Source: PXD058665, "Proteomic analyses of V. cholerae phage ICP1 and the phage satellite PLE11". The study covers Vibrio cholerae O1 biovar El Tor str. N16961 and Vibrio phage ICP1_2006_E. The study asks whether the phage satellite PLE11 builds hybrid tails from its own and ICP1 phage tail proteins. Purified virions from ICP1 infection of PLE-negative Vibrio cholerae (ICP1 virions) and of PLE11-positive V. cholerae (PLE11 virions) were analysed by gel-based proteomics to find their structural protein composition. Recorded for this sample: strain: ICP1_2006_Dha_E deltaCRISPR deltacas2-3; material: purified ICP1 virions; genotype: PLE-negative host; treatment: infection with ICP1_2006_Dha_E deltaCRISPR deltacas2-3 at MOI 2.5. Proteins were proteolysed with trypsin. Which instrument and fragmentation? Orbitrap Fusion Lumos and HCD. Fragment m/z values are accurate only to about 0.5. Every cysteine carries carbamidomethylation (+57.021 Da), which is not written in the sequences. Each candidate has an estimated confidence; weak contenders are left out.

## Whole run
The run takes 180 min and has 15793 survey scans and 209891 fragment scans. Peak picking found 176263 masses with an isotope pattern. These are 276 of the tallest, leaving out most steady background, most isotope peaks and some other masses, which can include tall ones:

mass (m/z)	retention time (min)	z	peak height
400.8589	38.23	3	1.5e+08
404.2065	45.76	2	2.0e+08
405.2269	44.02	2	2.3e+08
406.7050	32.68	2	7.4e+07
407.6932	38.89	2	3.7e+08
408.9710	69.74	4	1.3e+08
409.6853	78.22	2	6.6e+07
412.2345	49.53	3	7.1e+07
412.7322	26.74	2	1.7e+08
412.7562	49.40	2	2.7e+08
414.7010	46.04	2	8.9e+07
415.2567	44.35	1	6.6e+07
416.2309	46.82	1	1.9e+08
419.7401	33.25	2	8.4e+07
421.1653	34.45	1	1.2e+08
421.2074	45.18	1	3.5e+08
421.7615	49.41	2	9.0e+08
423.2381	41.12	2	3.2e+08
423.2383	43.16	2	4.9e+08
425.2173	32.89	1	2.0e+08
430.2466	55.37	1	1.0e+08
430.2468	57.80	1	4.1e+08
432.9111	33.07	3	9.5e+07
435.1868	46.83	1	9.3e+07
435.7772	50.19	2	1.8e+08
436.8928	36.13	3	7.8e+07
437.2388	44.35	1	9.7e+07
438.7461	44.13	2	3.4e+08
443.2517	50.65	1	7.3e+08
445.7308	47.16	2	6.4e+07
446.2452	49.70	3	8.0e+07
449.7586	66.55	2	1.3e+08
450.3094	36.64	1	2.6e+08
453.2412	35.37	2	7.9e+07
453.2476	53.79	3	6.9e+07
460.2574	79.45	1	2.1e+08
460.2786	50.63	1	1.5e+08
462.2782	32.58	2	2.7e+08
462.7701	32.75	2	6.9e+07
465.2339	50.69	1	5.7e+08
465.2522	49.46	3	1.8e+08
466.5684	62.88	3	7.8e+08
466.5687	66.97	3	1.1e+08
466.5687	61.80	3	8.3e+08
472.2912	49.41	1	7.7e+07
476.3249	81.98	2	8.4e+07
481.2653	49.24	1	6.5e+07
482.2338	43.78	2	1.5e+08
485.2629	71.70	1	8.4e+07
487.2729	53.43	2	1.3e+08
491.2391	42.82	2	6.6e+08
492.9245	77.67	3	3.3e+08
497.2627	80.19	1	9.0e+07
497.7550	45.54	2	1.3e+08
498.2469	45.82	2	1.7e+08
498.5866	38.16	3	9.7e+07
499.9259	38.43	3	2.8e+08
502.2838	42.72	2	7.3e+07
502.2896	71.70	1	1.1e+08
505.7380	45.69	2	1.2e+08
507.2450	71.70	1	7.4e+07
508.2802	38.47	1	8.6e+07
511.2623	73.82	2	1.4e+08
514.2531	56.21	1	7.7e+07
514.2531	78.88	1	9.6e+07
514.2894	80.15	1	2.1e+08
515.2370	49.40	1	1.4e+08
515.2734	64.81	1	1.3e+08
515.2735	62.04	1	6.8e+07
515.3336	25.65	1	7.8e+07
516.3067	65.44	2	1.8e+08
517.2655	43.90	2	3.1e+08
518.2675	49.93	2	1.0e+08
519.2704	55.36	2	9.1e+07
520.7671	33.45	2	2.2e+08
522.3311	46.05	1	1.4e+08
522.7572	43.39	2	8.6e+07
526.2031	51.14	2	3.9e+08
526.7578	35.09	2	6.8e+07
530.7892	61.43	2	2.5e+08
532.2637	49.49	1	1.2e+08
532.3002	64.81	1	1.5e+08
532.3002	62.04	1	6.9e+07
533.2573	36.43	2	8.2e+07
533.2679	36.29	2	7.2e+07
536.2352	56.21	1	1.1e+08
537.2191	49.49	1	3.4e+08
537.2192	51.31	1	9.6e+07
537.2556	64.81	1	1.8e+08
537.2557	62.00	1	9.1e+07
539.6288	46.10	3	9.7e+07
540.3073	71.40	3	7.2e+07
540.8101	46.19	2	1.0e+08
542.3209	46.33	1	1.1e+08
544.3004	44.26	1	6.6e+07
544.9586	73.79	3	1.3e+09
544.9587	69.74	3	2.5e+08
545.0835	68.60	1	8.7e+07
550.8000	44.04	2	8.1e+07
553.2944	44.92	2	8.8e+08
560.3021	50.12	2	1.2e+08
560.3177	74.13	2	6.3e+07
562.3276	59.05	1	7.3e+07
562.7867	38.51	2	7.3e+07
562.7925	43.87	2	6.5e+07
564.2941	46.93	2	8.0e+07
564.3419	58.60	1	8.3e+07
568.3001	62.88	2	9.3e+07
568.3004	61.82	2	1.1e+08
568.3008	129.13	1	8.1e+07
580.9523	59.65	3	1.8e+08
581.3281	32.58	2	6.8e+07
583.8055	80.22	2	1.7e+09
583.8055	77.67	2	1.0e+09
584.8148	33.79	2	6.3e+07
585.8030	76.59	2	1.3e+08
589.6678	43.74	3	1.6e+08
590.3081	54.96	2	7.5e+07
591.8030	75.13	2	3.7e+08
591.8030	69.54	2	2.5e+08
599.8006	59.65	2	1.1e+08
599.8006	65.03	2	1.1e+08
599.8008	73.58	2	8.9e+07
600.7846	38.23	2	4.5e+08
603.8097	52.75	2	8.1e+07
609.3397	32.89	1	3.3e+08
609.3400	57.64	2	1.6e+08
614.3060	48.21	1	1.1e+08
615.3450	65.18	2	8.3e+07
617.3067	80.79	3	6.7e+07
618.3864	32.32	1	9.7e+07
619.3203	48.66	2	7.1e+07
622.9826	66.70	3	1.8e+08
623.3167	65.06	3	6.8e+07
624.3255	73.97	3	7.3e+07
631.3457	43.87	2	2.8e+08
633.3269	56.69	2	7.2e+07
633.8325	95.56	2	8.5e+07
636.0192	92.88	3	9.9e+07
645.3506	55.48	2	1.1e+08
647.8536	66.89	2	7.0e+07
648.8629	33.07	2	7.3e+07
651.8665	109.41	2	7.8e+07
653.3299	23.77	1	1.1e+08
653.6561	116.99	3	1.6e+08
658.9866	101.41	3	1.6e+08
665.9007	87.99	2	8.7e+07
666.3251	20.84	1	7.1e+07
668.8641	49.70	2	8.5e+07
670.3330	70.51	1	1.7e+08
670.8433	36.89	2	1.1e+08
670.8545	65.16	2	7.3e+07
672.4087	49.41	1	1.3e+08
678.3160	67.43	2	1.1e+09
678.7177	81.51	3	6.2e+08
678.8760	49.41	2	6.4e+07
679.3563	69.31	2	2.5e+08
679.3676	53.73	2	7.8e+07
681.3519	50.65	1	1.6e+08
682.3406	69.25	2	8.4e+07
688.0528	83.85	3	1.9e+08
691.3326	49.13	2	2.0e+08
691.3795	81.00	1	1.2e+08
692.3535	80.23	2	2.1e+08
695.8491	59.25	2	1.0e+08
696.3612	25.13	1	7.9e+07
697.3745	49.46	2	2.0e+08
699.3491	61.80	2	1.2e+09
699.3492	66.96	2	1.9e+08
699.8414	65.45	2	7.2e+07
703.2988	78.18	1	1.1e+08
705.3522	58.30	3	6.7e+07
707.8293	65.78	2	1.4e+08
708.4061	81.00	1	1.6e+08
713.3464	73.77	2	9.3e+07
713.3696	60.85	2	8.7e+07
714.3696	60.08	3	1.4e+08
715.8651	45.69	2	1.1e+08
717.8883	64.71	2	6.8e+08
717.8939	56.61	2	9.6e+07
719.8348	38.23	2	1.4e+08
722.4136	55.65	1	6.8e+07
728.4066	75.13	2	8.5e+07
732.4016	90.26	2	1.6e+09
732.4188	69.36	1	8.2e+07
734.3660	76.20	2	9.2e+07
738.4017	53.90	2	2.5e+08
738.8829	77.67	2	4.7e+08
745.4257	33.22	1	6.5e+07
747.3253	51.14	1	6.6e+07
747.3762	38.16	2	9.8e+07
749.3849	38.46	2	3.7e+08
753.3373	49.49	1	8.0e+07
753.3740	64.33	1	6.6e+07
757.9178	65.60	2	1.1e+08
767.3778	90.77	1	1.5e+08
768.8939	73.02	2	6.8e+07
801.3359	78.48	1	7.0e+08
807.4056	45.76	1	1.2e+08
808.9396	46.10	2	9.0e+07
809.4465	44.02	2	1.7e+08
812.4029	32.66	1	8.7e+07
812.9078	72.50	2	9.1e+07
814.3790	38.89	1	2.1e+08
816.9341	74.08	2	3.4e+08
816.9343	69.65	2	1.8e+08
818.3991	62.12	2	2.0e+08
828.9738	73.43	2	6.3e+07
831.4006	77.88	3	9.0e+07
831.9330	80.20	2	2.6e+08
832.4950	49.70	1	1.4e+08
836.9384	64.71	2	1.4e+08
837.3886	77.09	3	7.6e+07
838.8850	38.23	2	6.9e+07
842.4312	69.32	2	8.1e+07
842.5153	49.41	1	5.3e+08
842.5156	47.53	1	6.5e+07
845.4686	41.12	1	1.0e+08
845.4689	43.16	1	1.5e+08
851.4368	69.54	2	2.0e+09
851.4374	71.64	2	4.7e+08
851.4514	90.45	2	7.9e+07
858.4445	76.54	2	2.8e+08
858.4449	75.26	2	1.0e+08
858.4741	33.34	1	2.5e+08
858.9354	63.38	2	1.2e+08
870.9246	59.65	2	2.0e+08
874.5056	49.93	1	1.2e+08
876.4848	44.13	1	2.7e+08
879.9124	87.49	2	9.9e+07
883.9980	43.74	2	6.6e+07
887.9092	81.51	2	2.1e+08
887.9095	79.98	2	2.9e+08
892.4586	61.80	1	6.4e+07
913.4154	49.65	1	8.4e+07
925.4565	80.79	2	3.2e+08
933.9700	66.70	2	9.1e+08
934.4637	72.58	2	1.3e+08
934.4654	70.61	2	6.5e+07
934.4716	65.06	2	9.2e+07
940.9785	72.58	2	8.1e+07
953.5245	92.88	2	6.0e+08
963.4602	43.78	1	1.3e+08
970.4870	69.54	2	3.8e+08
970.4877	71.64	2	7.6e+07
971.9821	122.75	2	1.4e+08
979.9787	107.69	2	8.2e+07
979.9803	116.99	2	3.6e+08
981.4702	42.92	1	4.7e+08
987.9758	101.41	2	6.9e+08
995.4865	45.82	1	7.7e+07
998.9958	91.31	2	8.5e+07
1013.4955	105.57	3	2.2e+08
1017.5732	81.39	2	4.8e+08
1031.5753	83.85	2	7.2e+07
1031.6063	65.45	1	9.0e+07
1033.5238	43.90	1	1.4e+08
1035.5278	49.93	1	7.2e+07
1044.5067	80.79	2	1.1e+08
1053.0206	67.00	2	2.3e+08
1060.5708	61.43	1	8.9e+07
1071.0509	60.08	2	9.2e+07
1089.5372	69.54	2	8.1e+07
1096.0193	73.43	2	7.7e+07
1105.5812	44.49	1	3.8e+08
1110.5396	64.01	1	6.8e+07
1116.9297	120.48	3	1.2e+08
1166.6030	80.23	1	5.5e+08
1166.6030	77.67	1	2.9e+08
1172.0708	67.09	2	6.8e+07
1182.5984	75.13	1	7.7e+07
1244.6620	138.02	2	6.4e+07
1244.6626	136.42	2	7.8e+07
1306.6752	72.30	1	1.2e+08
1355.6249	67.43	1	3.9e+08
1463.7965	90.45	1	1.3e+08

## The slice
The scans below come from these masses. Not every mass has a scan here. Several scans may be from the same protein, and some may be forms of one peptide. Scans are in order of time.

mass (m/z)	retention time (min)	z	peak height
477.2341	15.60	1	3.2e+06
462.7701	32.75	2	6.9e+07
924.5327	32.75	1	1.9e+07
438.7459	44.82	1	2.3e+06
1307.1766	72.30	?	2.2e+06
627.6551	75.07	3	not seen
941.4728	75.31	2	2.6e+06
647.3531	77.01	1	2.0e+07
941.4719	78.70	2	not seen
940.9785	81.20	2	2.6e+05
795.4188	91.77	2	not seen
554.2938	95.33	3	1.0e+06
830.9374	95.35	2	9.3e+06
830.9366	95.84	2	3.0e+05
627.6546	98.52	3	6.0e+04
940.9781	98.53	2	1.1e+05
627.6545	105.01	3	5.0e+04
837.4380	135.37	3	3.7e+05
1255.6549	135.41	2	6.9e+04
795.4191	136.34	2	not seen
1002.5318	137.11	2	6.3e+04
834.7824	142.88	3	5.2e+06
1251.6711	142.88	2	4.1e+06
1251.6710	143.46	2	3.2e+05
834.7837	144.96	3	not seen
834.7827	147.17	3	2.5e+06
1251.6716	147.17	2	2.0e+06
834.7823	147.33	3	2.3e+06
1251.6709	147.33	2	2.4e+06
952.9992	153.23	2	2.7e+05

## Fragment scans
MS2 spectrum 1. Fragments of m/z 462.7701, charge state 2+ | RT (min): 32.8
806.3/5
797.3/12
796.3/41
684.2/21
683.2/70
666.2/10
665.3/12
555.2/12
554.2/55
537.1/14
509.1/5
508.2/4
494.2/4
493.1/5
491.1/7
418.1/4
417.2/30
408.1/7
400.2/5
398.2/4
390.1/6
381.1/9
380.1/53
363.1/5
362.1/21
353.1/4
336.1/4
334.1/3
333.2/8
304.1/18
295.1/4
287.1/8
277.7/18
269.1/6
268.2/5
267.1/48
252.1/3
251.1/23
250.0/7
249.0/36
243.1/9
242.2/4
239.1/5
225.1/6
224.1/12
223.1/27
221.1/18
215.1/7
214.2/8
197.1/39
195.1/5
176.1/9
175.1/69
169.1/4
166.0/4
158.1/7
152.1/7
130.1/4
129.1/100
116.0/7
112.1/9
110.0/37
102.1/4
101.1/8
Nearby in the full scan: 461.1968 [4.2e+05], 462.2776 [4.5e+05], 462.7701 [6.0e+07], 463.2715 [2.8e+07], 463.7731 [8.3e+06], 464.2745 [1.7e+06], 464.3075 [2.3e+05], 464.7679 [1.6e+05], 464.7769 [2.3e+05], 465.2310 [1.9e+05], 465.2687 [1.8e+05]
Ranked matches:
  KIEHIQ[Deamidated]R | 0.99
From: Putative major head protein (ORF122, F1D1E5, Vibrio phage ICP1)
Ions assigned: 175.1: y(1), 304.1: y(2), 417.2: y(3), 554.2: y(4), 277.7: y(4)++, 683.2: y(5), 796.3: y(6), 242.2: b(2), 508.2: b(4), 158.1: y(1)-NH3, 287.1: y(2)-NH3, 400.2: y(3)-NH3, 537.1: y(4)-NH3, 665.3: y(5)-H2O, 333.2: y(5)-H2O++, 353.1: b(3)-H2O, 101.1: a(1), 214.2: a(2), 110.0: immonium H, 418.1: y(3) iso1, 555.2: y(4) iso1, 684.2: y(5) iso1, 797.3: y(6) iso1

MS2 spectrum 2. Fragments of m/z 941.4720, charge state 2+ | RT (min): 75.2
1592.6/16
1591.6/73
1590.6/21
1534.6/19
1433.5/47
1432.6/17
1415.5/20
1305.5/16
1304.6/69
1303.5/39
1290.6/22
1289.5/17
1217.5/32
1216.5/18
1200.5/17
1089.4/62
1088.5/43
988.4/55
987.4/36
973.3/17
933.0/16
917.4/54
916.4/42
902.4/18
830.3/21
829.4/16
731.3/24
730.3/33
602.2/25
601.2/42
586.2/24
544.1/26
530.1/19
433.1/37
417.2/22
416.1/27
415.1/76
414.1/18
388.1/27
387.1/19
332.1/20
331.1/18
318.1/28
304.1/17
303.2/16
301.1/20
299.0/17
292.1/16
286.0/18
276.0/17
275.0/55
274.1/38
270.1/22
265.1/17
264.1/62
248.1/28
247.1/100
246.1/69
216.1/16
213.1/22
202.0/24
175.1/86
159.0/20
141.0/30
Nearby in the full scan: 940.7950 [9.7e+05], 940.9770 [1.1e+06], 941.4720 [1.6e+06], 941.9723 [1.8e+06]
Ranked matches:
  QYGTESQTASIEALVQ[Deamidated]R | 0.55
From: Putative major head protein (ORF122, F1D1E5, Vibrio phage ICP1), if the peptide is right
Ions assigned: 175.1: y(1), 304.1: y(2), 829.4: y(7), 916.4: y(8), 987.4: y(9), 1088.5: y(10), 1216.5: y(11), 1303.5: y(12), 1432.6: y(13), 1590.6: y(15), 292.1: b(2), 286.0: y(2)-H2O, 1415.5: y(13)-NH3, 274.1: b(2)-H2O, 275.0: b(2)-NH3, 331.1: b(3)-H2O, 332.1: b(3)-NH3, 433.1: b(4)-NH3, 264.1: a(2)

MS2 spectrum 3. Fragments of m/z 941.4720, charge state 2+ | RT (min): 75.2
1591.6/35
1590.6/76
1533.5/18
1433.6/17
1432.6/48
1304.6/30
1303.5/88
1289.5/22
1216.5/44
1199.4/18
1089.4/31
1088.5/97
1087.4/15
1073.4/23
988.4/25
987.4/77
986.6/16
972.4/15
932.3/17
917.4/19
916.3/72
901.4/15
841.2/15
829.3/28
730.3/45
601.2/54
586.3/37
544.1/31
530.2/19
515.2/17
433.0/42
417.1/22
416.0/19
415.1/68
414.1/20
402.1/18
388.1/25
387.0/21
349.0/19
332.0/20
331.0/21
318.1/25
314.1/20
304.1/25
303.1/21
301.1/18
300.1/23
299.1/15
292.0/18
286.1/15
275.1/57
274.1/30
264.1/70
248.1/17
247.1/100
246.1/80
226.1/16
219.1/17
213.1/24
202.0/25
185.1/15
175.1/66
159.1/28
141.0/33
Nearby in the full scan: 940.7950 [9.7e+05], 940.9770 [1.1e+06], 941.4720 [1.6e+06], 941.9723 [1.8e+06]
Ranked matches: unknown

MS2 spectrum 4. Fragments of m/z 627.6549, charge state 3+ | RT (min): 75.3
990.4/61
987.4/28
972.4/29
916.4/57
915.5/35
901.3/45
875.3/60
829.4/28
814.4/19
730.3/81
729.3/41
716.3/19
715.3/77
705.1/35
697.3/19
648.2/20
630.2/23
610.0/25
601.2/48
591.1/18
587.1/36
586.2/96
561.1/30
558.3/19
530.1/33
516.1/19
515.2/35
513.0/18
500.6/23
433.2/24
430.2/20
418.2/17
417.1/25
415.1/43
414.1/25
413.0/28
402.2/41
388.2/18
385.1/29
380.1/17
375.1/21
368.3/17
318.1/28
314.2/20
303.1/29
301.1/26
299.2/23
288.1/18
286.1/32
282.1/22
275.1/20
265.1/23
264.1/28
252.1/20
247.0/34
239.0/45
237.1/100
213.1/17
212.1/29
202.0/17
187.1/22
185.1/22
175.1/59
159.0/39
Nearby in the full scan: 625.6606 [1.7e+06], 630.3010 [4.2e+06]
Ranked matches:
  QYGTESQTASIEALVQR | 0.99
From: Putative major head protein (ORF122, F1D1E5, Vibrio phage ICP1)
Ions assigned: 175.1: y(1), 303.1: y(2), 402.2: y(3), 515.2: y(4), 586.2: y(5), 715.3: y(6), 915.5: y(8), 697.3: y(6)-H2O, 275.1: b(2)-NH3, 264.1: a(2), 648.2: b(12)++ or b(6)-H2O, 587.1: y(5) iso1

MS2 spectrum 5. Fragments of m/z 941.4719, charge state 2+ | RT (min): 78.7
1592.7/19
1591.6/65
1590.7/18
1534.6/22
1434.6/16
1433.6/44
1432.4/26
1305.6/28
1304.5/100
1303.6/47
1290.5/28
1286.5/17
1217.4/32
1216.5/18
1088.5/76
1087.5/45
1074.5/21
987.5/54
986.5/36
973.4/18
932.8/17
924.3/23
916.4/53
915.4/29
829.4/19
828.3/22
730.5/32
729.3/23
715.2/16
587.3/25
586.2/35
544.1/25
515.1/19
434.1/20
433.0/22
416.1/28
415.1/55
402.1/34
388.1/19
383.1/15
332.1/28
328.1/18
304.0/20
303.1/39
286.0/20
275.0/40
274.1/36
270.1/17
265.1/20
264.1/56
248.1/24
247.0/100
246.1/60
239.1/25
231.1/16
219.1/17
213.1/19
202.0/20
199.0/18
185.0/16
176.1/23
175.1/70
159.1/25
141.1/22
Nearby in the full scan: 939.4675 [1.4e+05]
Against scan 4, this peptide measures about 0.99 Da heavier. Shared peaks include scan 4's y(1), y(2), y(3), y(5), y(6) and y(8).
Ranked matches:
  QYGTESQ[Deamidated]TASIEALVQR | 0.85
From: Putative major head protein (ORF122, F1D1E5, Vibrio phage ICP1)
Ions assigned: 175.1: y(1), 303.1: y(2), 402.1: y(3), 586.2: y(5), 715.2: y(6), 828.3: y(7), 915.4: y(8), 986.5: y(9), 1087.5: y(10), 1216.5: y(11), 1303.6: y(12), 1590.7: y(15), 286.0: y(2)-NH3, 1286.5: y(12)-NH3, 274.1: b(2)-H2O, 275.0: b(2)-NH3, 332.1: b(3)-NH3, 433.0: b(4)-NH3, 264.1: a(2)

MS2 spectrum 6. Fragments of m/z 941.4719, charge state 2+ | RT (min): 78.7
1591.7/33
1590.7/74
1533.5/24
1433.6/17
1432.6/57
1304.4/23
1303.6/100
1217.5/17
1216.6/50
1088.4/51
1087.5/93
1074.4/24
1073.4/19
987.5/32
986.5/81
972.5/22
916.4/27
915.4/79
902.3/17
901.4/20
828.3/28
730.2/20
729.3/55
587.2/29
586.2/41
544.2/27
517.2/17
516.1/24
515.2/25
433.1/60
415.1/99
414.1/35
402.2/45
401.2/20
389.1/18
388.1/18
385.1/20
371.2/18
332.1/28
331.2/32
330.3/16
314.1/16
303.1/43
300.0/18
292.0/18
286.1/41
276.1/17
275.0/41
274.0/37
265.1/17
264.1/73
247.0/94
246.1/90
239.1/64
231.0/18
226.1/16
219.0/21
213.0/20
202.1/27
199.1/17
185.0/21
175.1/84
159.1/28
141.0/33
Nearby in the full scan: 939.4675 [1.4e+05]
Same precursor as scan 5 and at about the same time. Shared peaks include scan 5's y(5), y(7), y(8), y(9), y(10), y(11), y(12) and y(15).
Ranked matches:
  QYGTESQ[Deamidated]TASIEALVQR | 0.95
From: Putative major head protein (ORF122, F1D1E5, Vibrio phage ICP1)
Ions assigned: 175.1: y(1), 303.1: y(2), 402.2: y(3), 515.2: y(4), 586.2: y(5), 828.3: y(7), 915.4: y(8), 986.5: y(9), 1087.5: y(10), 544.2: y(10)++, 1216.6: y(11), 1303.6: y(12), 1432.6: y(13), 1533.5: y(14), 1590.7: y(15), 292.0: b(2), 286.1: y(2)-NH3, 385.1: y(3)-NH3, 274.0: b(2)-H2O, 275.0: b(2)-NH3, 433.1: b(4)-NH3, 264.1: a(2), 916.4: y(8) iso1, 987.5: y(9) iso1, 1088.4: y(10) iso1, 1217.5: y(11) iso1, 1304.4: y(12) iso1, 1433.6: y(13) iso1, 1591.7: y(15) iso1

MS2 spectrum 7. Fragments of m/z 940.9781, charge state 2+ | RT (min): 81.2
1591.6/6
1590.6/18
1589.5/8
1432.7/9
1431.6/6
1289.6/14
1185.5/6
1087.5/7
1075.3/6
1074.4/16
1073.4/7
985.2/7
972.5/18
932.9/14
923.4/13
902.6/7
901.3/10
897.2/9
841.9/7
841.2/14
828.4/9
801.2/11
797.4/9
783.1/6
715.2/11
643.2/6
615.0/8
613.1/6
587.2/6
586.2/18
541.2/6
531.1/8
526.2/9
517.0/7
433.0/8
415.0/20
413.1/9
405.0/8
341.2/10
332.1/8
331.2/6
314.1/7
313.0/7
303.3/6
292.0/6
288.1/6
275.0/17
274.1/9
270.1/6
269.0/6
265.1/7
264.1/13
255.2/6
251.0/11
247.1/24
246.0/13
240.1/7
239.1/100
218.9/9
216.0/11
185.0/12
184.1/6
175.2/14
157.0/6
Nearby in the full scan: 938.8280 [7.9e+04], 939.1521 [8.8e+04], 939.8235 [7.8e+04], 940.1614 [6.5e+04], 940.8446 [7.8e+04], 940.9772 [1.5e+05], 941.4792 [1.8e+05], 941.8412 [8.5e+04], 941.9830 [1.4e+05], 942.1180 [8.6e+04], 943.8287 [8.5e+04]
The same neutral mass as scan 4, at another charge, but 6 min later. The peaks in common include scan 4's y(1), y(2), y(5) and y(6).
Ranked matches:
  QYGTESQTASIEALVQR | 0.99
From: Putative major head protein (ORF122, F1D1E5, Vibrio phage ICP1)
Ions assigned: 175.2: y(1), 303.3: y(2), 586.2: y(5), 715.2: y(6), 828.4: y(7), 1087.5: y(10), 1431.6: y(13), 1589.5: y(15), 292.0: b(2), 157.0: y(1)-H2O, 274.1: b(2)-H2O, 275.0: b(2)-NH3, 332.1: b(3)-NH3, 433.0: b(4)-NH3, 264.1: a(2), 587.2: y(5) iso1

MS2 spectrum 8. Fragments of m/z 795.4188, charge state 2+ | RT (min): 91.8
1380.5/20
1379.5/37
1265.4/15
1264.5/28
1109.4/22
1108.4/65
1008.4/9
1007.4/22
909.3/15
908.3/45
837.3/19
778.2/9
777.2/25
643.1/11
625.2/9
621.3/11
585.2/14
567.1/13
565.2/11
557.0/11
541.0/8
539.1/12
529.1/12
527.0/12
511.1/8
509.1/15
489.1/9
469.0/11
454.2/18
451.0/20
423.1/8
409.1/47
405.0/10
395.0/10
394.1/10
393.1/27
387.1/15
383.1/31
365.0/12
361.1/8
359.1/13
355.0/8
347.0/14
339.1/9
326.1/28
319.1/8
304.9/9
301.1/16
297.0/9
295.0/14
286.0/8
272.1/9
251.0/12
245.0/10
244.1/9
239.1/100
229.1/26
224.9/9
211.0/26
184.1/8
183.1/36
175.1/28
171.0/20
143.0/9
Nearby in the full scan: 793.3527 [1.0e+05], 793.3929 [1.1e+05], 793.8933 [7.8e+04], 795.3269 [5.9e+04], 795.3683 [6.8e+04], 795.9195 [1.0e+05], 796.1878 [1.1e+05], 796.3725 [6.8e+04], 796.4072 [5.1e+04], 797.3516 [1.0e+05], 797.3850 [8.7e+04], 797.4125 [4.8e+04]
Ranked matches:
  PLDGVTVASEVEAFR | 0.99
From: Putative major head protein (ORF122, F1D1E5, Vibrio phage ICP1)
Ions assigned: 175.1: y(1), 393.1: y(3), 621.3: y(5), 837.3: y(7), 908.3: y(8), 1007.4: y(9), 1108.4: y(10), 1264.5: y(12), 1379.5: y(13), 211.0: b(2), 326.1: b(3), 383.1: b(4), 365.0: b(4)-H2O, 565.2: b(6)-H2O, 183.1: a(2), 454.2: a(5), 394.1: y(3) iso1, 909.3: y(8) iso1, 1008.4: y(9) iso1, 1109.4: y(10) iso1, 1265.4: y(12) iso1, 1380.5: y(13) iso1

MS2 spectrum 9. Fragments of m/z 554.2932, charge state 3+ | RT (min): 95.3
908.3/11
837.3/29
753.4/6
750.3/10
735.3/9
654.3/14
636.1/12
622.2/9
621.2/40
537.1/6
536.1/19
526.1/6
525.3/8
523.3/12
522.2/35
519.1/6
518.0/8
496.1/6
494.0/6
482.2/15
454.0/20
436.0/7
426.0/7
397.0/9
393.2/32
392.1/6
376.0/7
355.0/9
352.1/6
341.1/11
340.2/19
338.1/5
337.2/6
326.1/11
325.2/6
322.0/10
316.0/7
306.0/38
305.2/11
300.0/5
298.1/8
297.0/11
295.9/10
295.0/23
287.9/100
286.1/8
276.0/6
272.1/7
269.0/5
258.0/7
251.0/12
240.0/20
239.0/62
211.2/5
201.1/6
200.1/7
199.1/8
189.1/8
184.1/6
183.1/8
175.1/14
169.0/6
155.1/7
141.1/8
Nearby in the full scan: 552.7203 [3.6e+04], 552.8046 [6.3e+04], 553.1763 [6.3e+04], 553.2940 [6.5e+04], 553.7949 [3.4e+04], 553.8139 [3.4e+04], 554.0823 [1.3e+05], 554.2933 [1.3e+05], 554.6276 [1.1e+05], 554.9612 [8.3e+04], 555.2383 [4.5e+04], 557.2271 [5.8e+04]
Against scan 8, this peptide measures about 71.03 Da heavier. Recurring here: that scan's y(1), y(3), y(5), y(7) and y(8). Shifted by that mass: scan 8's b(3) to 397.0 (b(4) here), b(4) to 454.0 (b(5) here).
Ranked matches:
  APLDGVTVASEVEAFR | 0.99
From: Putative major head protein (ORF122, F1D1E5, Vibrio phage ICP1)
Ions assigned: 175.1: y(1), 322.0: y(2), 393.2: y(3), 522.2: y(4), 621.2: y(5), 750.3: y(6), 837.3: y(7), 908.3: y(8), 169.0: b(2), 397.0: b(4), 199.1: b(4)++, 454.0: b(5), 654.3: b(7), 753.4: b(8), 636.1: b(7)-H2O, 141.1: a(2), 523.3: y(4) iso1, 622.2: y(5) iso1

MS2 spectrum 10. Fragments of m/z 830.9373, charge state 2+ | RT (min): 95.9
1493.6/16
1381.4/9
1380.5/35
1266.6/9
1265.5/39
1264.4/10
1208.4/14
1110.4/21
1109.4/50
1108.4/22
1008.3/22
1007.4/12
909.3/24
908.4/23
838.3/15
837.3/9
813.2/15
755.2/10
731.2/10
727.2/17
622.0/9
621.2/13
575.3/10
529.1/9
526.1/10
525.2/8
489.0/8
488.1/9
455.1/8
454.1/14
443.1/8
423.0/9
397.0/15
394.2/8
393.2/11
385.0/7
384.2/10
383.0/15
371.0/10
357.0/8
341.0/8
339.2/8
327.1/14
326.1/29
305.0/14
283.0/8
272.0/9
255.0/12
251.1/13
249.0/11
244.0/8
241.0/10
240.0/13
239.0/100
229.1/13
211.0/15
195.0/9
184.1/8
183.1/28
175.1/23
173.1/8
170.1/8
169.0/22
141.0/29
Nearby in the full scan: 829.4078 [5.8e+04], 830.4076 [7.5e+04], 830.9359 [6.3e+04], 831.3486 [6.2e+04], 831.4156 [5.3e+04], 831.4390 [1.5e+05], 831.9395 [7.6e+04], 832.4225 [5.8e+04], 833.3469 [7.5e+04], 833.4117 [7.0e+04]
Same neutral mass as scan 9, at another charge. The peaks in common include scan 9's b(2), b(4), b(5), y(1), y(3), y(5), y(7) and y(8).
Ranked matches:
  APLDGVTVASEVEAFR | 0.99
From: Putative major head protein (ORF122, F1D1E5, Vibrio phage ICP1)
Ions assigned: 175.1: y(1), 393.2: y(3), 621.2: y(5), 837.3: y(7), 908.4: y(8), 1007.4: y(9), 1108.4: y(10), 1264.4: y(12), 169.0: b(2), 397.0: b(4), 454.1: b(5), 305.0: y(2)-NH3, 141.0: a(2), 525.2: a(6)

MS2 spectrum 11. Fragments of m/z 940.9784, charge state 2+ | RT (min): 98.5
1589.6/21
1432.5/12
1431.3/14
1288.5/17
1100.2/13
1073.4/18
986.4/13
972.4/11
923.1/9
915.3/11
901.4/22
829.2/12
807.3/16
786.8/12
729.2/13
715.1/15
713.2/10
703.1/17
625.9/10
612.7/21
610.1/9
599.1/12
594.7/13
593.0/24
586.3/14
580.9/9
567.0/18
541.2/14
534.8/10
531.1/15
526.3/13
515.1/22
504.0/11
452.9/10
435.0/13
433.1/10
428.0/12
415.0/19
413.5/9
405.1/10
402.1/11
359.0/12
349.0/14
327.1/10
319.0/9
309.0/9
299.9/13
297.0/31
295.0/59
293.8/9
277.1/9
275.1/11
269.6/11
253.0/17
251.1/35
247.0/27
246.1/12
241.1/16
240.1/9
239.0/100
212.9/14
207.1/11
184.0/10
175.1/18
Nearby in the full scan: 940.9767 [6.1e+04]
Same precursor as scan 7, but 17 min later. Recurring here: scan 7's y(1), y(5), y(6), y(13) and y(15).
Ranked matches:
  QYGTESQTASIEALVQR | 0.99
From: Putative major head protein (ORF122, F1D1E5, Vibrio phage ICP1)
Ions assigned: 175.1: y(1), 402.1: y(3), 515.1: y(4), 586.3: y(5), 715.1: y(6), 915.3: y(8), 986.4: y(9), 1431.3: y(13), 1589.6: y(15), 349.0: b(3), 275.1: b(2)-NH3, 433.1: b(4)-NH3

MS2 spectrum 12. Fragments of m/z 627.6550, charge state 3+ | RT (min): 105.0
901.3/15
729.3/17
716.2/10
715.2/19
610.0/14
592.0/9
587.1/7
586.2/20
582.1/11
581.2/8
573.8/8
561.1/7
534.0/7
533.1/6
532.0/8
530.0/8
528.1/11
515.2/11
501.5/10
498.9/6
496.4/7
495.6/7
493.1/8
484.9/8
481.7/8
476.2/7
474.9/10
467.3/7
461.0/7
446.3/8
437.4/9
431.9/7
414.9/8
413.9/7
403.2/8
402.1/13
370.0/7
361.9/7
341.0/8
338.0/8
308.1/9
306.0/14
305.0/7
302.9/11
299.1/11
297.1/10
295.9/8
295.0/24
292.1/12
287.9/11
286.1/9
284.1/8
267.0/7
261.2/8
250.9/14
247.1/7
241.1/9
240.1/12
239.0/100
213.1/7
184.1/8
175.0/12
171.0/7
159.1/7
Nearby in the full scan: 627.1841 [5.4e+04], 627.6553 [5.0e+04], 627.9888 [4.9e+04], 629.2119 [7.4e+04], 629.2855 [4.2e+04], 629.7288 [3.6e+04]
The same precursor as scan 4, but 30 min later. Recurring here: scan 4's y(1), y(2), y(3), y(4), y(5) and y(6).
Ranked matches:
  QYGTESQTASIEALVQR | 0.99
From: Putative major head protein (ORF122, F1D1E5, Vibrio phage ICP1)
Ions assigned: 175.0: y(1), 302.9: y(2), 402.1: y(3), 515.2: y(4), 586.2: y(5), 715.2: y(6), 292.1: b(2), 561.1: b(5)-H2O, 587.1: y(5) iso1

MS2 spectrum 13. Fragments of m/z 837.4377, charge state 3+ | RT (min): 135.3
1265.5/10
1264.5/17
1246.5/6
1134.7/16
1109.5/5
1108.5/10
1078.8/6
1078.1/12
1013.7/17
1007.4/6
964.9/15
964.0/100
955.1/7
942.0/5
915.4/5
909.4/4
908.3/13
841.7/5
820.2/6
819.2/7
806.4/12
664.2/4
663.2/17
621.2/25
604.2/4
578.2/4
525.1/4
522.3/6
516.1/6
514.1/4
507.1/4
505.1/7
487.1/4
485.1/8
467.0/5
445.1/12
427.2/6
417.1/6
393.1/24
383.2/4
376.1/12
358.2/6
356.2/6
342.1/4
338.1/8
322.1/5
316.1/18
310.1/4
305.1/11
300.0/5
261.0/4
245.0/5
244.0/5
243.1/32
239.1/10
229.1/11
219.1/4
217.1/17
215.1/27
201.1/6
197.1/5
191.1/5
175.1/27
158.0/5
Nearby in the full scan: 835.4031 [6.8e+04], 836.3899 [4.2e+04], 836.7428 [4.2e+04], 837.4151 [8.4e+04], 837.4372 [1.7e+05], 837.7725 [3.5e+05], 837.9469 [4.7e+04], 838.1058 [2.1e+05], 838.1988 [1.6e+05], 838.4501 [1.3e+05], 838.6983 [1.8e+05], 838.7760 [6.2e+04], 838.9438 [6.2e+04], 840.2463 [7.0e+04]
Compared with scan 10, this peptide measures about 849.43 Da heavier. The peaks in common include that scan's y(1), y(3), y(5), y(8), y(9), y(10) and y(12). Shifted by that mass: scan 10's b(4) to 1246.5 (b(11) here).
Ranked matches:
  EIIEVPFAPLDGVTVASEVEAFR + a sodium ion in place of a proton (+21.982 Da) (site open) | 0.90
From: Putative major head protein (ORF122, F1D1E5, Vibrio phage ICP1)
Ions assigned: 175.1: y(1), 322.1: y(2), 393.1: y(3), 197.1: y(3)++, 522.3: y(4), 621.2: y(5), 908.3: y(8), 1007.4: y(9), 1108.5: y(10), 1264.5: y(12), 806.4: y(15)++, 915.4: y(17)++, 964.0: y(18)++, 1013.7: y(19)++, 1078.1: y(20)++, 1134.7: y(21)++, 243.1: b(2), 356.2: b(3), 485.1: b(4), 1246.5: b(11), 158.0: y(1)-NH3, 305.1: y(2)-NH3, 505.1: y(4)-NH3, 819.2: y(7)-H2O, 338.1: b(3)-H2O, 663.2: b(6)-H2O, 215.1: a(2), 376.1: y(3)-NH3 or y(6)++, 664.2: b(6)-H2O iso1, 909.4: y(8) iso1, 1265.5: y(12) iso1

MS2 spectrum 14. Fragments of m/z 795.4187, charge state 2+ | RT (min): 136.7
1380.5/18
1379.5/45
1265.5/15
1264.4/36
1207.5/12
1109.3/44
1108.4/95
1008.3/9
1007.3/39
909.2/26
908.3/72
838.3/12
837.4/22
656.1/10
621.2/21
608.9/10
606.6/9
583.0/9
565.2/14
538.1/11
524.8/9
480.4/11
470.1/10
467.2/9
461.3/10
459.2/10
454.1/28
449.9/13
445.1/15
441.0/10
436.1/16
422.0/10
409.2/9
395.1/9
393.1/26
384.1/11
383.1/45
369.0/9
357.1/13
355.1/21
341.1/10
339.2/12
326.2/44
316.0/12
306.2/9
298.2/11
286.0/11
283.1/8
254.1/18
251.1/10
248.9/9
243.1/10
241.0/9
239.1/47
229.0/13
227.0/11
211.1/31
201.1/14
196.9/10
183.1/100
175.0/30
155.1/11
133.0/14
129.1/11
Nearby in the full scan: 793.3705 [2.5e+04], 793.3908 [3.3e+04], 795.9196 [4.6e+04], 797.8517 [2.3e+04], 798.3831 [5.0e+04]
The same precursor as scan 8, but 45 min later. Shared peaks include that scan's y(3), y(5), y(7), y(8), y(9), y(10), y(12) and y(13).
Ranked matches:
  PLDGVTVASEVEAFR | 0.99
From: Putative major head protein (ORF122, F1D1E5, Vibrio phage ICP1)
Ions assigned: 175.0: y(1), 393.1: y(3), 621.2: y(5), 837.4: y(7), 908.3: y(8), 1007.3: y(9), 1108.4: y(10), 1207.5: y(11), 1264.4: y(12), 1379.5: y(13), 211.1: b(2), 326.2: b(3), 383.1: b(4), 565.2: b(6)-H2O, 183.1: a(2), 298.2: a(3), 355.1: a(4), 454.1: a(5), 384.1: b(4) iso1, 838.3: y(7) iso1, 909.2: y(8) iso1, 1008.3: y(9) iso1, 1109.3: y(10) iso1, 1265.5: y(12) iso1, 1380.5: y(13) iso1

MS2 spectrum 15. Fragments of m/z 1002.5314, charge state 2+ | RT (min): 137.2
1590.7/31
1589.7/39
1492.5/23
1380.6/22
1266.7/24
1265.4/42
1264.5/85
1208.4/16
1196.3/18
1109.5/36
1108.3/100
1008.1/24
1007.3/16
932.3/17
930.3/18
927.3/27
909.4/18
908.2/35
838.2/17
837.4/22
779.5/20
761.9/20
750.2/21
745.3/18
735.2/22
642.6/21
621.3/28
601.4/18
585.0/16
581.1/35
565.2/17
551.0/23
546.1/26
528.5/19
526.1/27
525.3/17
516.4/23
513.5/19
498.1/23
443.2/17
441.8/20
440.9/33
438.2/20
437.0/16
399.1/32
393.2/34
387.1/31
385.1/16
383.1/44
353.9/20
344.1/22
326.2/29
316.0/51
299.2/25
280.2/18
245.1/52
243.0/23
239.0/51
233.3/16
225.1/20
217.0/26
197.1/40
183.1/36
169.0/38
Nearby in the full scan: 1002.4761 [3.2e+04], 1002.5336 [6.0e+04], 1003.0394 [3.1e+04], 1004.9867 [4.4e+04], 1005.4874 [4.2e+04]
Against scan 10, the neutral mass is about 343.19 Da heavier. Recurring here: scan 10's y(3), y(5), y(7), y(8), y(9), y(10) and y(12).
Ranked matches:
  VPFAPLDGVTVASEVEAFR | 0.99
From: Putative major head protein (ORF122, F1D1E5, Vibrio phage ICP1)
Ions assigned: 393.2: y(3), 621.3: y(5), 750.2: y(6), 837.4: y(7), 908.2: y(8), 1007.3: y(9), 1108.3: y(10), 1264.5: y(12), 1492.5: y(14), 1589.7: y(15), 197.1: b(2), 344.1: b(3), 326.2: b(3)-H2O, 169.0: a(2), 316.0: a(3), 387.1: a(4), 909.4: y(8) iso1, 1109.5: y(10) iso1, 1265.4: y(12) iso1, 1590.7: y(15) iso1

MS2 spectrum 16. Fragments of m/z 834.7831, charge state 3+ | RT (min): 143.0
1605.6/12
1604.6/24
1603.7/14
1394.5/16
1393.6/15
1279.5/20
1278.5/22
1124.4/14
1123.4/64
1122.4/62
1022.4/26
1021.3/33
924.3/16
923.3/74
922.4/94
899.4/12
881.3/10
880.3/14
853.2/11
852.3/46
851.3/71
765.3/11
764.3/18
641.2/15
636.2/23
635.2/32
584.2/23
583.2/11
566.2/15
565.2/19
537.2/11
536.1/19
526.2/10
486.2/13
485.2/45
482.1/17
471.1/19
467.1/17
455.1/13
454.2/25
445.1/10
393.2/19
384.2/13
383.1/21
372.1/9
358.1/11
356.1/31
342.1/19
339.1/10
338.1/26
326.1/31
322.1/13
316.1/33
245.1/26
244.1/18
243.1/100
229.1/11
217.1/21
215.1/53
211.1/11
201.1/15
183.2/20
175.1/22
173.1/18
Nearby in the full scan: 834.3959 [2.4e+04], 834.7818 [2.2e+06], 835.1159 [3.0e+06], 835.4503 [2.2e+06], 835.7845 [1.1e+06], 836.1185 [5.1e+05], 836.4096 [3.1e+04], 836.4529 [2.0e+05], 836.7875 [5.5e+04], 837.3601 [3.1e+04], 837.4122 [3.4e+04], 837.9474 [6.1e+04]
Compared with scan 13, the neutral mass is about 7.96 Da lighter. The peaks in common include scan 13's b(2), b(3), b(4), y(1), y(2) and y(3).
Ranked matches:
  EIIEVPFAPLDGVTVASEVE[Methyl]AFR | 0.90
From: Putative major head protein (ORF122, F1D1E5, Vibrio phage ICP1)
Ions assigned: 175.1: y(1), 322.1: y(2), 393.2: y(3), 536.1: y(4), 635.2: y(5), 764.3: y(6), 851.3: y(7), 922.4: y(8), 1021.3: y(9), 1122.4: y(10), 1278.5: y(12), 1393.6: y(13), 1603.7: y(15), 243.1: b(2), 356.1: b(3), 485.2: b(4), 584.2: b(5), 899.4: b(8), 641.2: b(12)++, 338.1: b(3)-H2O, 467.1: b(4)-H2O, 215.1: a(2), 486.2: b(4) iso1, 765.3: y(6) iso1, 852.3: y(7) iso1, 1022.4: y(9) iso1, 1279.5: y(12) iso1, 1394.5: y(13) iso1

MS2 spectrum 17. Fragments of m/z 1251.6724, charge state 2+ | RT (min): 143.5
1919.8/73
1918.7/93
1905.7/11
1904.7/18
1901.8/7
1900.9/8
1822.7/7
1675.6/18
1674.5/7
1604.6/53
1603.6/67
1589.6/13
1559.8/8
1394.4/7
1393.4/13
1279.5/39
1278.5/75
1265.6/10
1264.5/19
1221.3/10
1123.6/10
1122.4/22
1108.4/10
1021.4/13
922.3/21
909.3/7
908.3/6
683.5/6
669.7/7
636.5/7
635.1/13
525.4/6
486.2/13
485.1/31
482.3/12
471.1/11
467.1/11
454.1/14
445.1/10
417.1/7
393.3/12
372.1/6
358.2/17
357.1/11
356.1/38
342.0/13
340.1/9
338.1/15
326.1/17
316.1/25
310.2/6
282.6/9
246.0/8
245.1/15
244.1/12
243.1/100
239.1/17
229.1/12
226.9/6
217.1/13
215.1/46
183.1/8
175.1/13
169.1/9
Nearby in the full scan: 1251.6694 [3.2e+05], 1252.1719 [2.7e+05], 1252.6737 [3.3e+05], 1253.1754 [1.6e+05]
Same neutral mass as scan 16, at another charge and at about the same time. The peaks in common include that scan's y(1), y(5), y(8), y(9), y(10), y(12), y(13) and y(15).
Ranked matches:
  EIIEVPFAPLDGVTVASEVE[Methyl]AFR | 0.80
  EIIEVPFAPLDGVTVASE[Methyl]VEAFR | 0.05
From: Putative major head protein (ORF122, F1D1E5, Vibrio phage ICP1)
Ions assigned, assuming the first: 175.1: y(1), 635.1: y(5), 922.3: y(8), 1021.4: y(9), 1122.4: y(10), 1278.5: y(12), 1393.4: y(13), 1603.6: y(15), 1918.7: y(18), 243.1: b(2), 356.1: b(3), 485.1: b(4), 1900.9: y(18)-H2O, 338.1: b(3)-H2O, 467.1: b(4)-H2O, 215.1: a(2), 357.1: b(3) iso1, 486.2: b(4) iso1, 1123.6: y(10) iso1, 1279.5: y(12) iso1, 1394.4: y(13) iso1, 1604.6: y(15) iso1, 1919.8: y(18) iso1

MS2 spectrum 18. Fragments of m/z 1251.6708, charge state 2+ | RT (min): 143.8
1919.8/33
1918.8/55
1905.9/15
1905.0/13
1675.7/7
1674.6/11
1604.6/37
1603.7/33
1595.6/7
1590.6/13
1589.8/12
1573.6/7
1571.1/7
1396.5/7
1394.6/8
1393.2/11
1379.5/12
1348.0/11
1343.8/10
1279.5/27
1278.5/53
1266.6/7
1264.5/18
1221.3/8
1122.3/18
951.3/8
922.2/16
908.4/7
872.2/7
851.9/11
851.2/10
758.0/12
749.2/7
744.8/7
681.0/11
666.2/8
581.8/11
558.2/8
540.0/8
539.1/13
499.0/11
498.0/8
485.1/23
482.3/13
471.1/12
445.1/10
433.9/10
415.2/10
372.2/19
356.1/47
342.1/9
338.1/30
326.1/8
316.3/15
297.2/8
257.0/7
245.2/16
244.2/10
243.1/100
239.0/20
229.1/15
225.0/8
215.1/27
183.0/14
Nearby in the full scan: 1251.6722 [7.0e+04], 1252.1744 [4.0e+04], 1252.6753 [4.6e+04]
Ranked matches:
  EIIEVPFAPLDGVTVASE[Methyl]VEAFR | 0.40
  EIIEVPFAPLDGVTVASEVE[Methyl]AFR | 0.40
From: Putative major head protein (ORF122, F1D1E5, Vibrio phage ICP1)
Ions assigned, assuming the first: 851.2: y(7), 922.2: y(8), 1122.3: y(10), 1221.3: y(11), 1278.5: y(12), 1603.7: y(15), 1674.6: y(16), 1918.8: y(18), 243.1: b(2), 356.1: b(3), 485.1: b(4), 681.0: b(6), 744.8: y(14)-H2O++, 225.0: b(2)-H2O, 338.1: b(3)-H2O, 215.1: a(2), 1279.5: y(12) iso1, 1604.6: y(15) iso1, 1675.7: y(16) iso1, 1919.8: y(18) iso1

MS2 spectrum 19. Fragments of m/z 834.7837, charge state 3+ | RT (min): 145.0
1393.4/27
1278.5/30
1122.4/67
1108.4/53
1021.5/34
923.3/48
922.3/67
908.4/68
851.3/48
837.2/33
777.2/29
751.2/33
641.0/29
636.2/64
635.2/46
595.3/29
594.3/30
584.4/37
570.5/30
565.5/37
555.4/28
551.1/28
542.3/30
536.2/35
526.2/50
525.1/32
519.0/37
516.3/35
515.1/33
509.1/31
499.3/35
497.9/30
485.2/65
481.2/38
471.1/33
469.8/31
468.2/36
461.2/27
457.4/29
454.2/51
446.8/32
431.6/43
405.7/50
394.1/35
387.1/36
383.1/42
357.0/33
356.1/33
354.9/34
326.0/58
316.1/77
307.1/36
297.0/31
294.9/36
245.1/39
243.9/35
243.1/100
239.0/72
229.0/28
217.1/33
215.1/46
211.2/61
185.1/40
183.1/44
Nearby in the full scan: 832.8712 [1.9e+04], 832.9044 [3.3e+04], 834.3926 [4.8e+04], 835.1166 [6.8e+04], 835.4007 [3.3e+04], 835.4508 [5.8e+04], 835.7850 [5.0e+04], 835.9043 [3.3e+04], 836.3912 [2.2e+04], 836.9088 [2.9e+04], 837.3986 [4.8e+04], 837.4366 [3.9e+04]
Same precursor as scan 16, but 2 min later. Recurring here: that scan's y(4), y(5), y(7), y(8), y(9), y(10), y(12) and y(13).
Ranked matches:
  EIIEVPFAPLDGVTVASEVE[Methyl]AFR | 0.85
From: Putative major head protein (ORF122, F1D1E5, Vibrio phage ICP1)
Ions assigned: 536.2: y(4), 635.2: y(5), 851.3: y(7), 922.3: y(8), 1021.5: y(9), 1122.4: y(10), 1278.5: y(12), 1393.4: y(13), 243.1: b(2), 485.2: b(4), 555.4: b(10)++, 641.0: b(12)++, 215.1: a(2), 923.3: y(8) iso1

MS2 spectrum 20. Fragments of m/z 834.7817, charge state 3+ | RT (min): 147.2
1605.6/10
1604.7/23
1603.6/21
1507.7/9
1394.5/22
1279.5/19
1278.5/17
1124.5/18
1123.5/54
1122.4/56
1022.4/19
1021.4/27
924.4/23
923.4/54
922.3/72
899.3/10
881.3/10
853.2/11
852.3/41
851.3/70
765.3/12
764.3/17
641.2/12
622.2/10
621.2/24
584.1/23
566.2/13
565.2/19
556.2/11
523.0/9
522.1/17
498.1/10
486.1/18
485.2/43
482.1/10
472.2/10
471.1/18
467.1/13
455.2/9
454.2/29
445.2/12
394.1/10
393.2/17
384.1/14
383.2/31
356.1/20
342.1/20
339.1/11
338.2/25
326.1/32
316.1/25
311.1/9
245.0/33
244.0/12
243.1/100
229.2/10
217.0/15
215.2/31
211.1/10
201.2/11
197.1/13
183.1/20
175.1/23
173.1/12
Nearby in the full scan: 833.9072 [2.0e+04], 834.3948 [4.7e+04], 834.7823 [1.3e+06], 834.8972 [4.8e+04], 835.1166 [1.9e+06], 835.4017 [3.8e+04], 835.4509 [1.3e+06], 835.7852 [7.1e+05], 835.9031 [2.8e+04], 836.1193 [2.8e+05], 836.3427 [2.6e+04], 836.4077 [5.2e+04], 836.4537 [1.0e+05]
Same precursor as scan 16, but 4 min later. A modification may sit on another residue here, which would move the fragments between the two sites. Shared peaks include scan 16's y(1), y(3), y(6), y(7), y(8), y(9), y(10) and y(12).
Ranked matches:
  EIIEVPFAPLDGVTVASE[Methyl]VEAFR | 0.90
From: Putative major head protein (ORF122, F1D1E5, Vibrio phage ICP1)
Ions assigned: 175.1: y(1), 393.2: y(3), 197.1: y(3)++, 522.1: y(4), 621.2: y(5), 311.1: y(5)++, 764.3: y(6), 383.2: y(6)++, 851.3: y(7), 922.3: y(8), 1021.4: y(9), 1122.4: y(10), 1278.5: y(12), 243.1: b(2), 356.1: b(3), 485.2: b(4), 584.1: b(5), 899.3: b(8), 641.2: b(12)++, 338.2: b(3)-H2O, 467.1: b(4)-H2O, 215.2: a(2), 486.1: b(4) iso1, 622.2: y(5) iso1, 852.3: y(7) iso1, 923.4: y(8) iso1, 1022.4: y(9) iso1

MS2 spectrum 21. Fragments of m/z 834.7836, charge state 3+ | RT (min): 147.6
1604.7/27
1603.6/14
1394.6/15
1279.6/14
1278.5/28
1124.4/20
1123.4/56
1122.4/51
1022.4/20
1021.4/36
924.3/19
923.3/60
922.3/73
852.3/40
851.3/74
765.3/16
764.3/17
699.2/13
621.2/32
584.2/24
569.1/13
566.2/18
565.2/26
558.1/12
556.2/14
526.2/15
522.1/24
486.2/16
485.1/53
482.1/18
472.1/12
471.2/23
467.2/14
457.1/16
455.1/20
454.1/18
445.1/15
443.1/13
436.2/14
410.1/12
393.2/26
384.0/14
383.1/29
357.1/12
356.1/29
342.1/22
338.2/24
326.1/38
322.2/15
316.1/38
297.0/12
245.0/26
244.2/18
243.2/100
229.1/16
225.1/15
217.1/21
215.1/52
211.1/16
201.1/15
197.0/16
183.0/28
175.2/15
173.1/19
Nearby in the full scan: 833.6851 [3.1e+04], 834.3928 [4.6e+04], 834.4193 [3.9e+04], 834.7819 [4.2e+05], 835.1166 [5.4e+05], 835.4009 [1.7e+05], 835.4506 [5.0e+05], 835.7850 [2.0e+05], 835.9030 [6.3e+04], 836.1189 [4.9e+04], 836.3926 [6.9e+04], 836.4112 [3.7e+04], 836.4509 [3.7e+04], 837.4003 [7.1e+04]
Same precursor as scan 19, but 3 min later. A modification may sit on another residue here, which would move the fragments between the two sites. Shared peaks include scan 19's b(4), y(7), y(8), y(9), y(10) and y(12).
Ranked matches:
  EIIEVPFAPLDGVTVASE[Methyl]VEAFR | 0.85
From: Putative major head protein (ORF122, F1D1E5, Vibrio phage ICP1)
Ions assigned: 393.2: y(3), 197.0: y(3)++, 522.1: y(4), 621.2: y(5), 764.3: y(6), 851.3: y(7), 922.3: y(8), 1021.4: y(9), 1122.4: y(10), 1278.5: y(12), 1603.6: y(15), 356.1: b(3), 485.1: b(4), 584.2: b(5), 338.2: b(3)-H2O, 467.2: b(4)-H2O, 215.1: a(2), 457.1: a(4), 556.2: a(5), 243.2: b(4)++ or b(2), 486.2: b(4) iso1, 852.3: y(7) iso1, 1022.4: y(9) iso1, 1279.6: y(12) iso1

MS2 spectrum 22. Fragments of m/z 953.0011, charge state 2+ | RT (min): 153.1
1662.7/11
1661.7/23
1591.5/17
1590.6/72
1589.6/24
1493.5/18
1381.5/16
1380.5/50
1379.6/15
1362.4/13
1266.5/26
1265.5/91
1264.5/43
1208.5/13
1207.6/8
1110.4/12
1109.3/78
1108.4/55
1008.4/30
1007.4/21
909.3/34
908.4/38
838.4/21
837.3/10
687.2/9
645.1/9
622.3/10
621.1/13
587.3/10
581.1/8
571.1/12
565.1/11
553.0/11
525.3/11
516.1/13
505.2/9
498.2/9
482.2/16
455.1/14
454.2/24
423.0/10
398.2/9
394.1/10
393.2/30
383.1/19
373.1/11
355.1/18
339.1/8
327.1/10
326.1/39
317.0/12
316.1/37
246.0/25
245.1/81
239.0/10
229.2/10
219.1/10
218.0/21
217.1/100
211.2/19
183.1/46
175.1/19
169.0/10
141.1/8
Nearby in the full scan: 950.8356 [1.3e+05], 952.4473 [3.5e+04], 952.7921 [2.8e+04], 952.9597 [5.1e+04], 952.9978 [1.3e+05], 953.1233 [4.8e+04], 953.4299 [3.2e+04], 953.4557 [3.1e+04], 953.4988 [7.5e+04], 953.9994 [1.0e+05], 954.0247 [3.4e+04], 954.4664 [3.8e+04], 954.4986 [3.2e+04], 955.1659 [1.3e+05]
Against scan 15, the neutral mass is about 99.06 Da lighter. The peaks in common include scan 15's y(3), y(5), y(7), y(8), y(9), y(10) and y(12). Shifted by that mass: that scan's b(3) to 245.1 (b(2) here).
Ranked matches:
  PFAPLDGVTVASEVEAFR | 0.99
From: Putative major head protein (ORF122, F1D1E5, Vibrio phage ICP1)
Ions assigned: 175.1: y(1), 393.2: y(3), 621.1: y(5), 837.3: y(7), 908.4: y(8), 1007.4: y(9), 1108.4: y(10), 1207.6: y(11), 1264.5: y(12), 1379.6: y(13), 245.1: b(2), 316.1: b(3), 505.2: y(4)-NH3, 217.1: a(2), 498.2: a(5), 394.1: y(3) iso1

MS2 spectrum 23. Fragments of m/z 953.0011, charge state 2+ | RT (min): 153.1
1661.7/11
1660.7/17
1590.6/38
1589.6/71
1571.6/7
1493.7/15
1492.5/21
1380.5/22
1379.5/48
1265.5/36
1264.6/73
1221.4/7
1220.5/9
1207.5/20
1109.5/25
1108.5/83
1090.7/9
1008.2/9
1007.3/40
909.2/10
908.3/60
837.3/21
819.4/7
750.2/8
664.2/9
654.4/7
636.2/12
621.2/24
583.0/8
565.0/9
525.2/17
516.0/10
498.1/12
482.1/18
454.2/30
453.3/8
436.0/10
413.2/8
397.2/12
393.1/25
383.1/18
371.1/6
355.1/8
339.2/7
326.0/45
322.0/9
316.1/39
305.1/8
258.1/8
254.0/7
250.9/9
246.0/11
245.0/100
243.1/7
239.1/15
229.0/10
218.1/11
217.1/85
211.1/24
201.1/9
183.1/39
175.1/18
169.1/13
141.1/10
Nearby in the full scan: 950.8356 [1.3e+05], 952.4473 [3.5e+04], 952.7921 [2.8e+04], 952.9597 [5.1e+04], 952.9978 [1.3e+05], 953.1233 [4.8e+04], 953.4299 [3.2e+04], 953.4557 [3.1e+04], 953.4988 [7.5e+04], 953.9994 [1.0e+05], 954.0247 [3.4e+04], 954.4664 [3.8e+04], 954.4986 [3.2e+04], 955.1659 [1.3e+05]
Same precursor as scan 22 and at about the same time. Shared peaks include that scan's y(5), y(7), y(8), y(9), y(10), y(11), y(12) and y(13).
Ranked matches:
  PFAPLDGVTVASEVEAFR | 0.99
From: Putative major head protein (ORF122, F1D1E5, Vibrio phage ICP1)
Ions assigned: 175.1: y(1), 322.0: y(2), 393.1: y(3), 621.2: y(5), 750.2: y(6), 837.3: y(7), 908.3: y(8), 1007.3: y(9), 1108.5: y(10), 1207.5: y(11), 1264.6: y(12), 1379.5: y(13), 1492.5: y(14), 1589.6: y(15), 1660.7: y(16), 245.0: b(2), 316.1: b(3), 413.2: b(4), 305.1: y(2)-NH3, 819.4: y(7)-H2O, 1571.6: y(15)-H2O, 217.1: a(2), 498.1: a(5), 909.2: y(8) iso1, 1008.2: y(9) iso1, 1109.5: y(10) iso1, 1265.5: y(12) iso1, 1380.5: y(13) iso1, 1493.7: y(14) iso1, 1590.6: y(15) iso1, 1661.7: y(16) iso1

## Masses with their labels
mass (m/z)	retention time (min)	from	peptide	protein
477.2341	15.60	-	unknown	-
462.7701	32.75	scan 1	KIEHIQ[Deamidated]R	ORF122
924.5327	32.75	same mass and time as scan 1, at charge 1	KIEHIQ[Deamidated]R	ORF122
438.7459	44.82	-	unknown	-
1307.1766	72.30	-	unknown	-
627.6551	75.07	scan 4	QYGTESQTASIEALVQR	ORF122
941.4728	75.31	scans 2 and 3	QYGTESQTASIEALVQ[Deamidated]R (uncertain)	ORF122, if the peptide is right
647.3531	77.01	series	likely a PEG-type polymer or detergent, in a series with steps of C2H4O	-
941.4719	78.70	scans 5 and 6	QYGTESQ[Deamidated]TASIEALVQR	ORF122
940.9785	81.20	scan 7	QYGTESQTASIEALVQR	ORF122
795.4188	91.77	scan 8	PLDGVTVASEVEAFR	ORF122
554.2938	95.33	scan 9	APLDGVTVASEVEAFR	ORF122
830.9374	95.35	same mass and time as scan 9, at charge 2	APLDGVTVASEVEAFR	ORF122
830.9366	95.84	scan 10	APLDGVTVASEVEAFR	ORF122
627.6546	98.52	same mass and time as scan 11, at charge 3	QYGTESQTASIEALVQR	ORF122
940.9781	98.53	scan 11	QYGTESQTASIEALVQR	ORF122
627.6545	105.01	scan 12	QYGTESQTASIEALVQR	ORF122
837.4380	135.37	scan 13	EIIEVPFAPLDGVTVASEVEAFR plus a sodium ion in place of a proton (+21.982 Da), site not determined	ORF122
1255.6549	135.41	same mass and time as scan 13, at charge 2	EIIEVPFAPLDGVTVASEVEAFR with a sodium ion in place of a proton (+21.982 Da); the site is not settled	ORF122
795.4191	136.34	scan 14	PLDGVTVASEVEAFR	ORF122
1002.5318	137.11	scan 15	VPFAPLDGVTVASEVEAFR	ORF122
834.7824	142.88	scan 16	EIIEVPFAPLDGVTVASEVE[Methyl]AFR	ORF122
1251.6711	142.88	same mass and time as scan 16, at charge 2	EIIEVPFAPLDGVTVASEVE[Methyl]AFR	ORF122
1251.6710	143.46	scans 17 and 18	EIIEVPFAPLDGVTVASEVE[Methyl]AFR (site uncertain)	ORF122
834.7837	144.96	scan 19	EIIEVPFAPLDGVTVASEVE[Methyl]AFR	ORF122
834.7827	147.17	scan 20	EIIEVPFAPLDGVTVASE[Methyl]VEAFR	ORF122
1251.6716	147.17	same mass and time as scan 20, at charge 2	EIIEVPFAPLDGVTVASE[Methyl]VEAFR	ORF122
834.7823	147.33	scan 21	EIIEVPFAPLDGVTVASE[Methyl]VEAFR	ORF122
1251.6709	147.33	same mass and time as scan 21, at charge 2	EIIEVPFAPLDGVTVASE[Methyl]VEAFR	ORF122
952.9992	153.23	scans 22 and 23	PFAPLDGVTVASEVEAFR	ORF122

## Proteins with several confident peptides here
- Scans 1, 4, 5, 6, 7, 8, 9, 10, 11, 12, 13, 14, 15, 16, 17, 18, 19, 20, 21, 22 and 23: 7 peptides of Putative major head protein (ORF122, F1D1E5, Vibrio phage ICP1). These scans cover residues 77-123 of its 339 residues. Scan 2 may belong here too.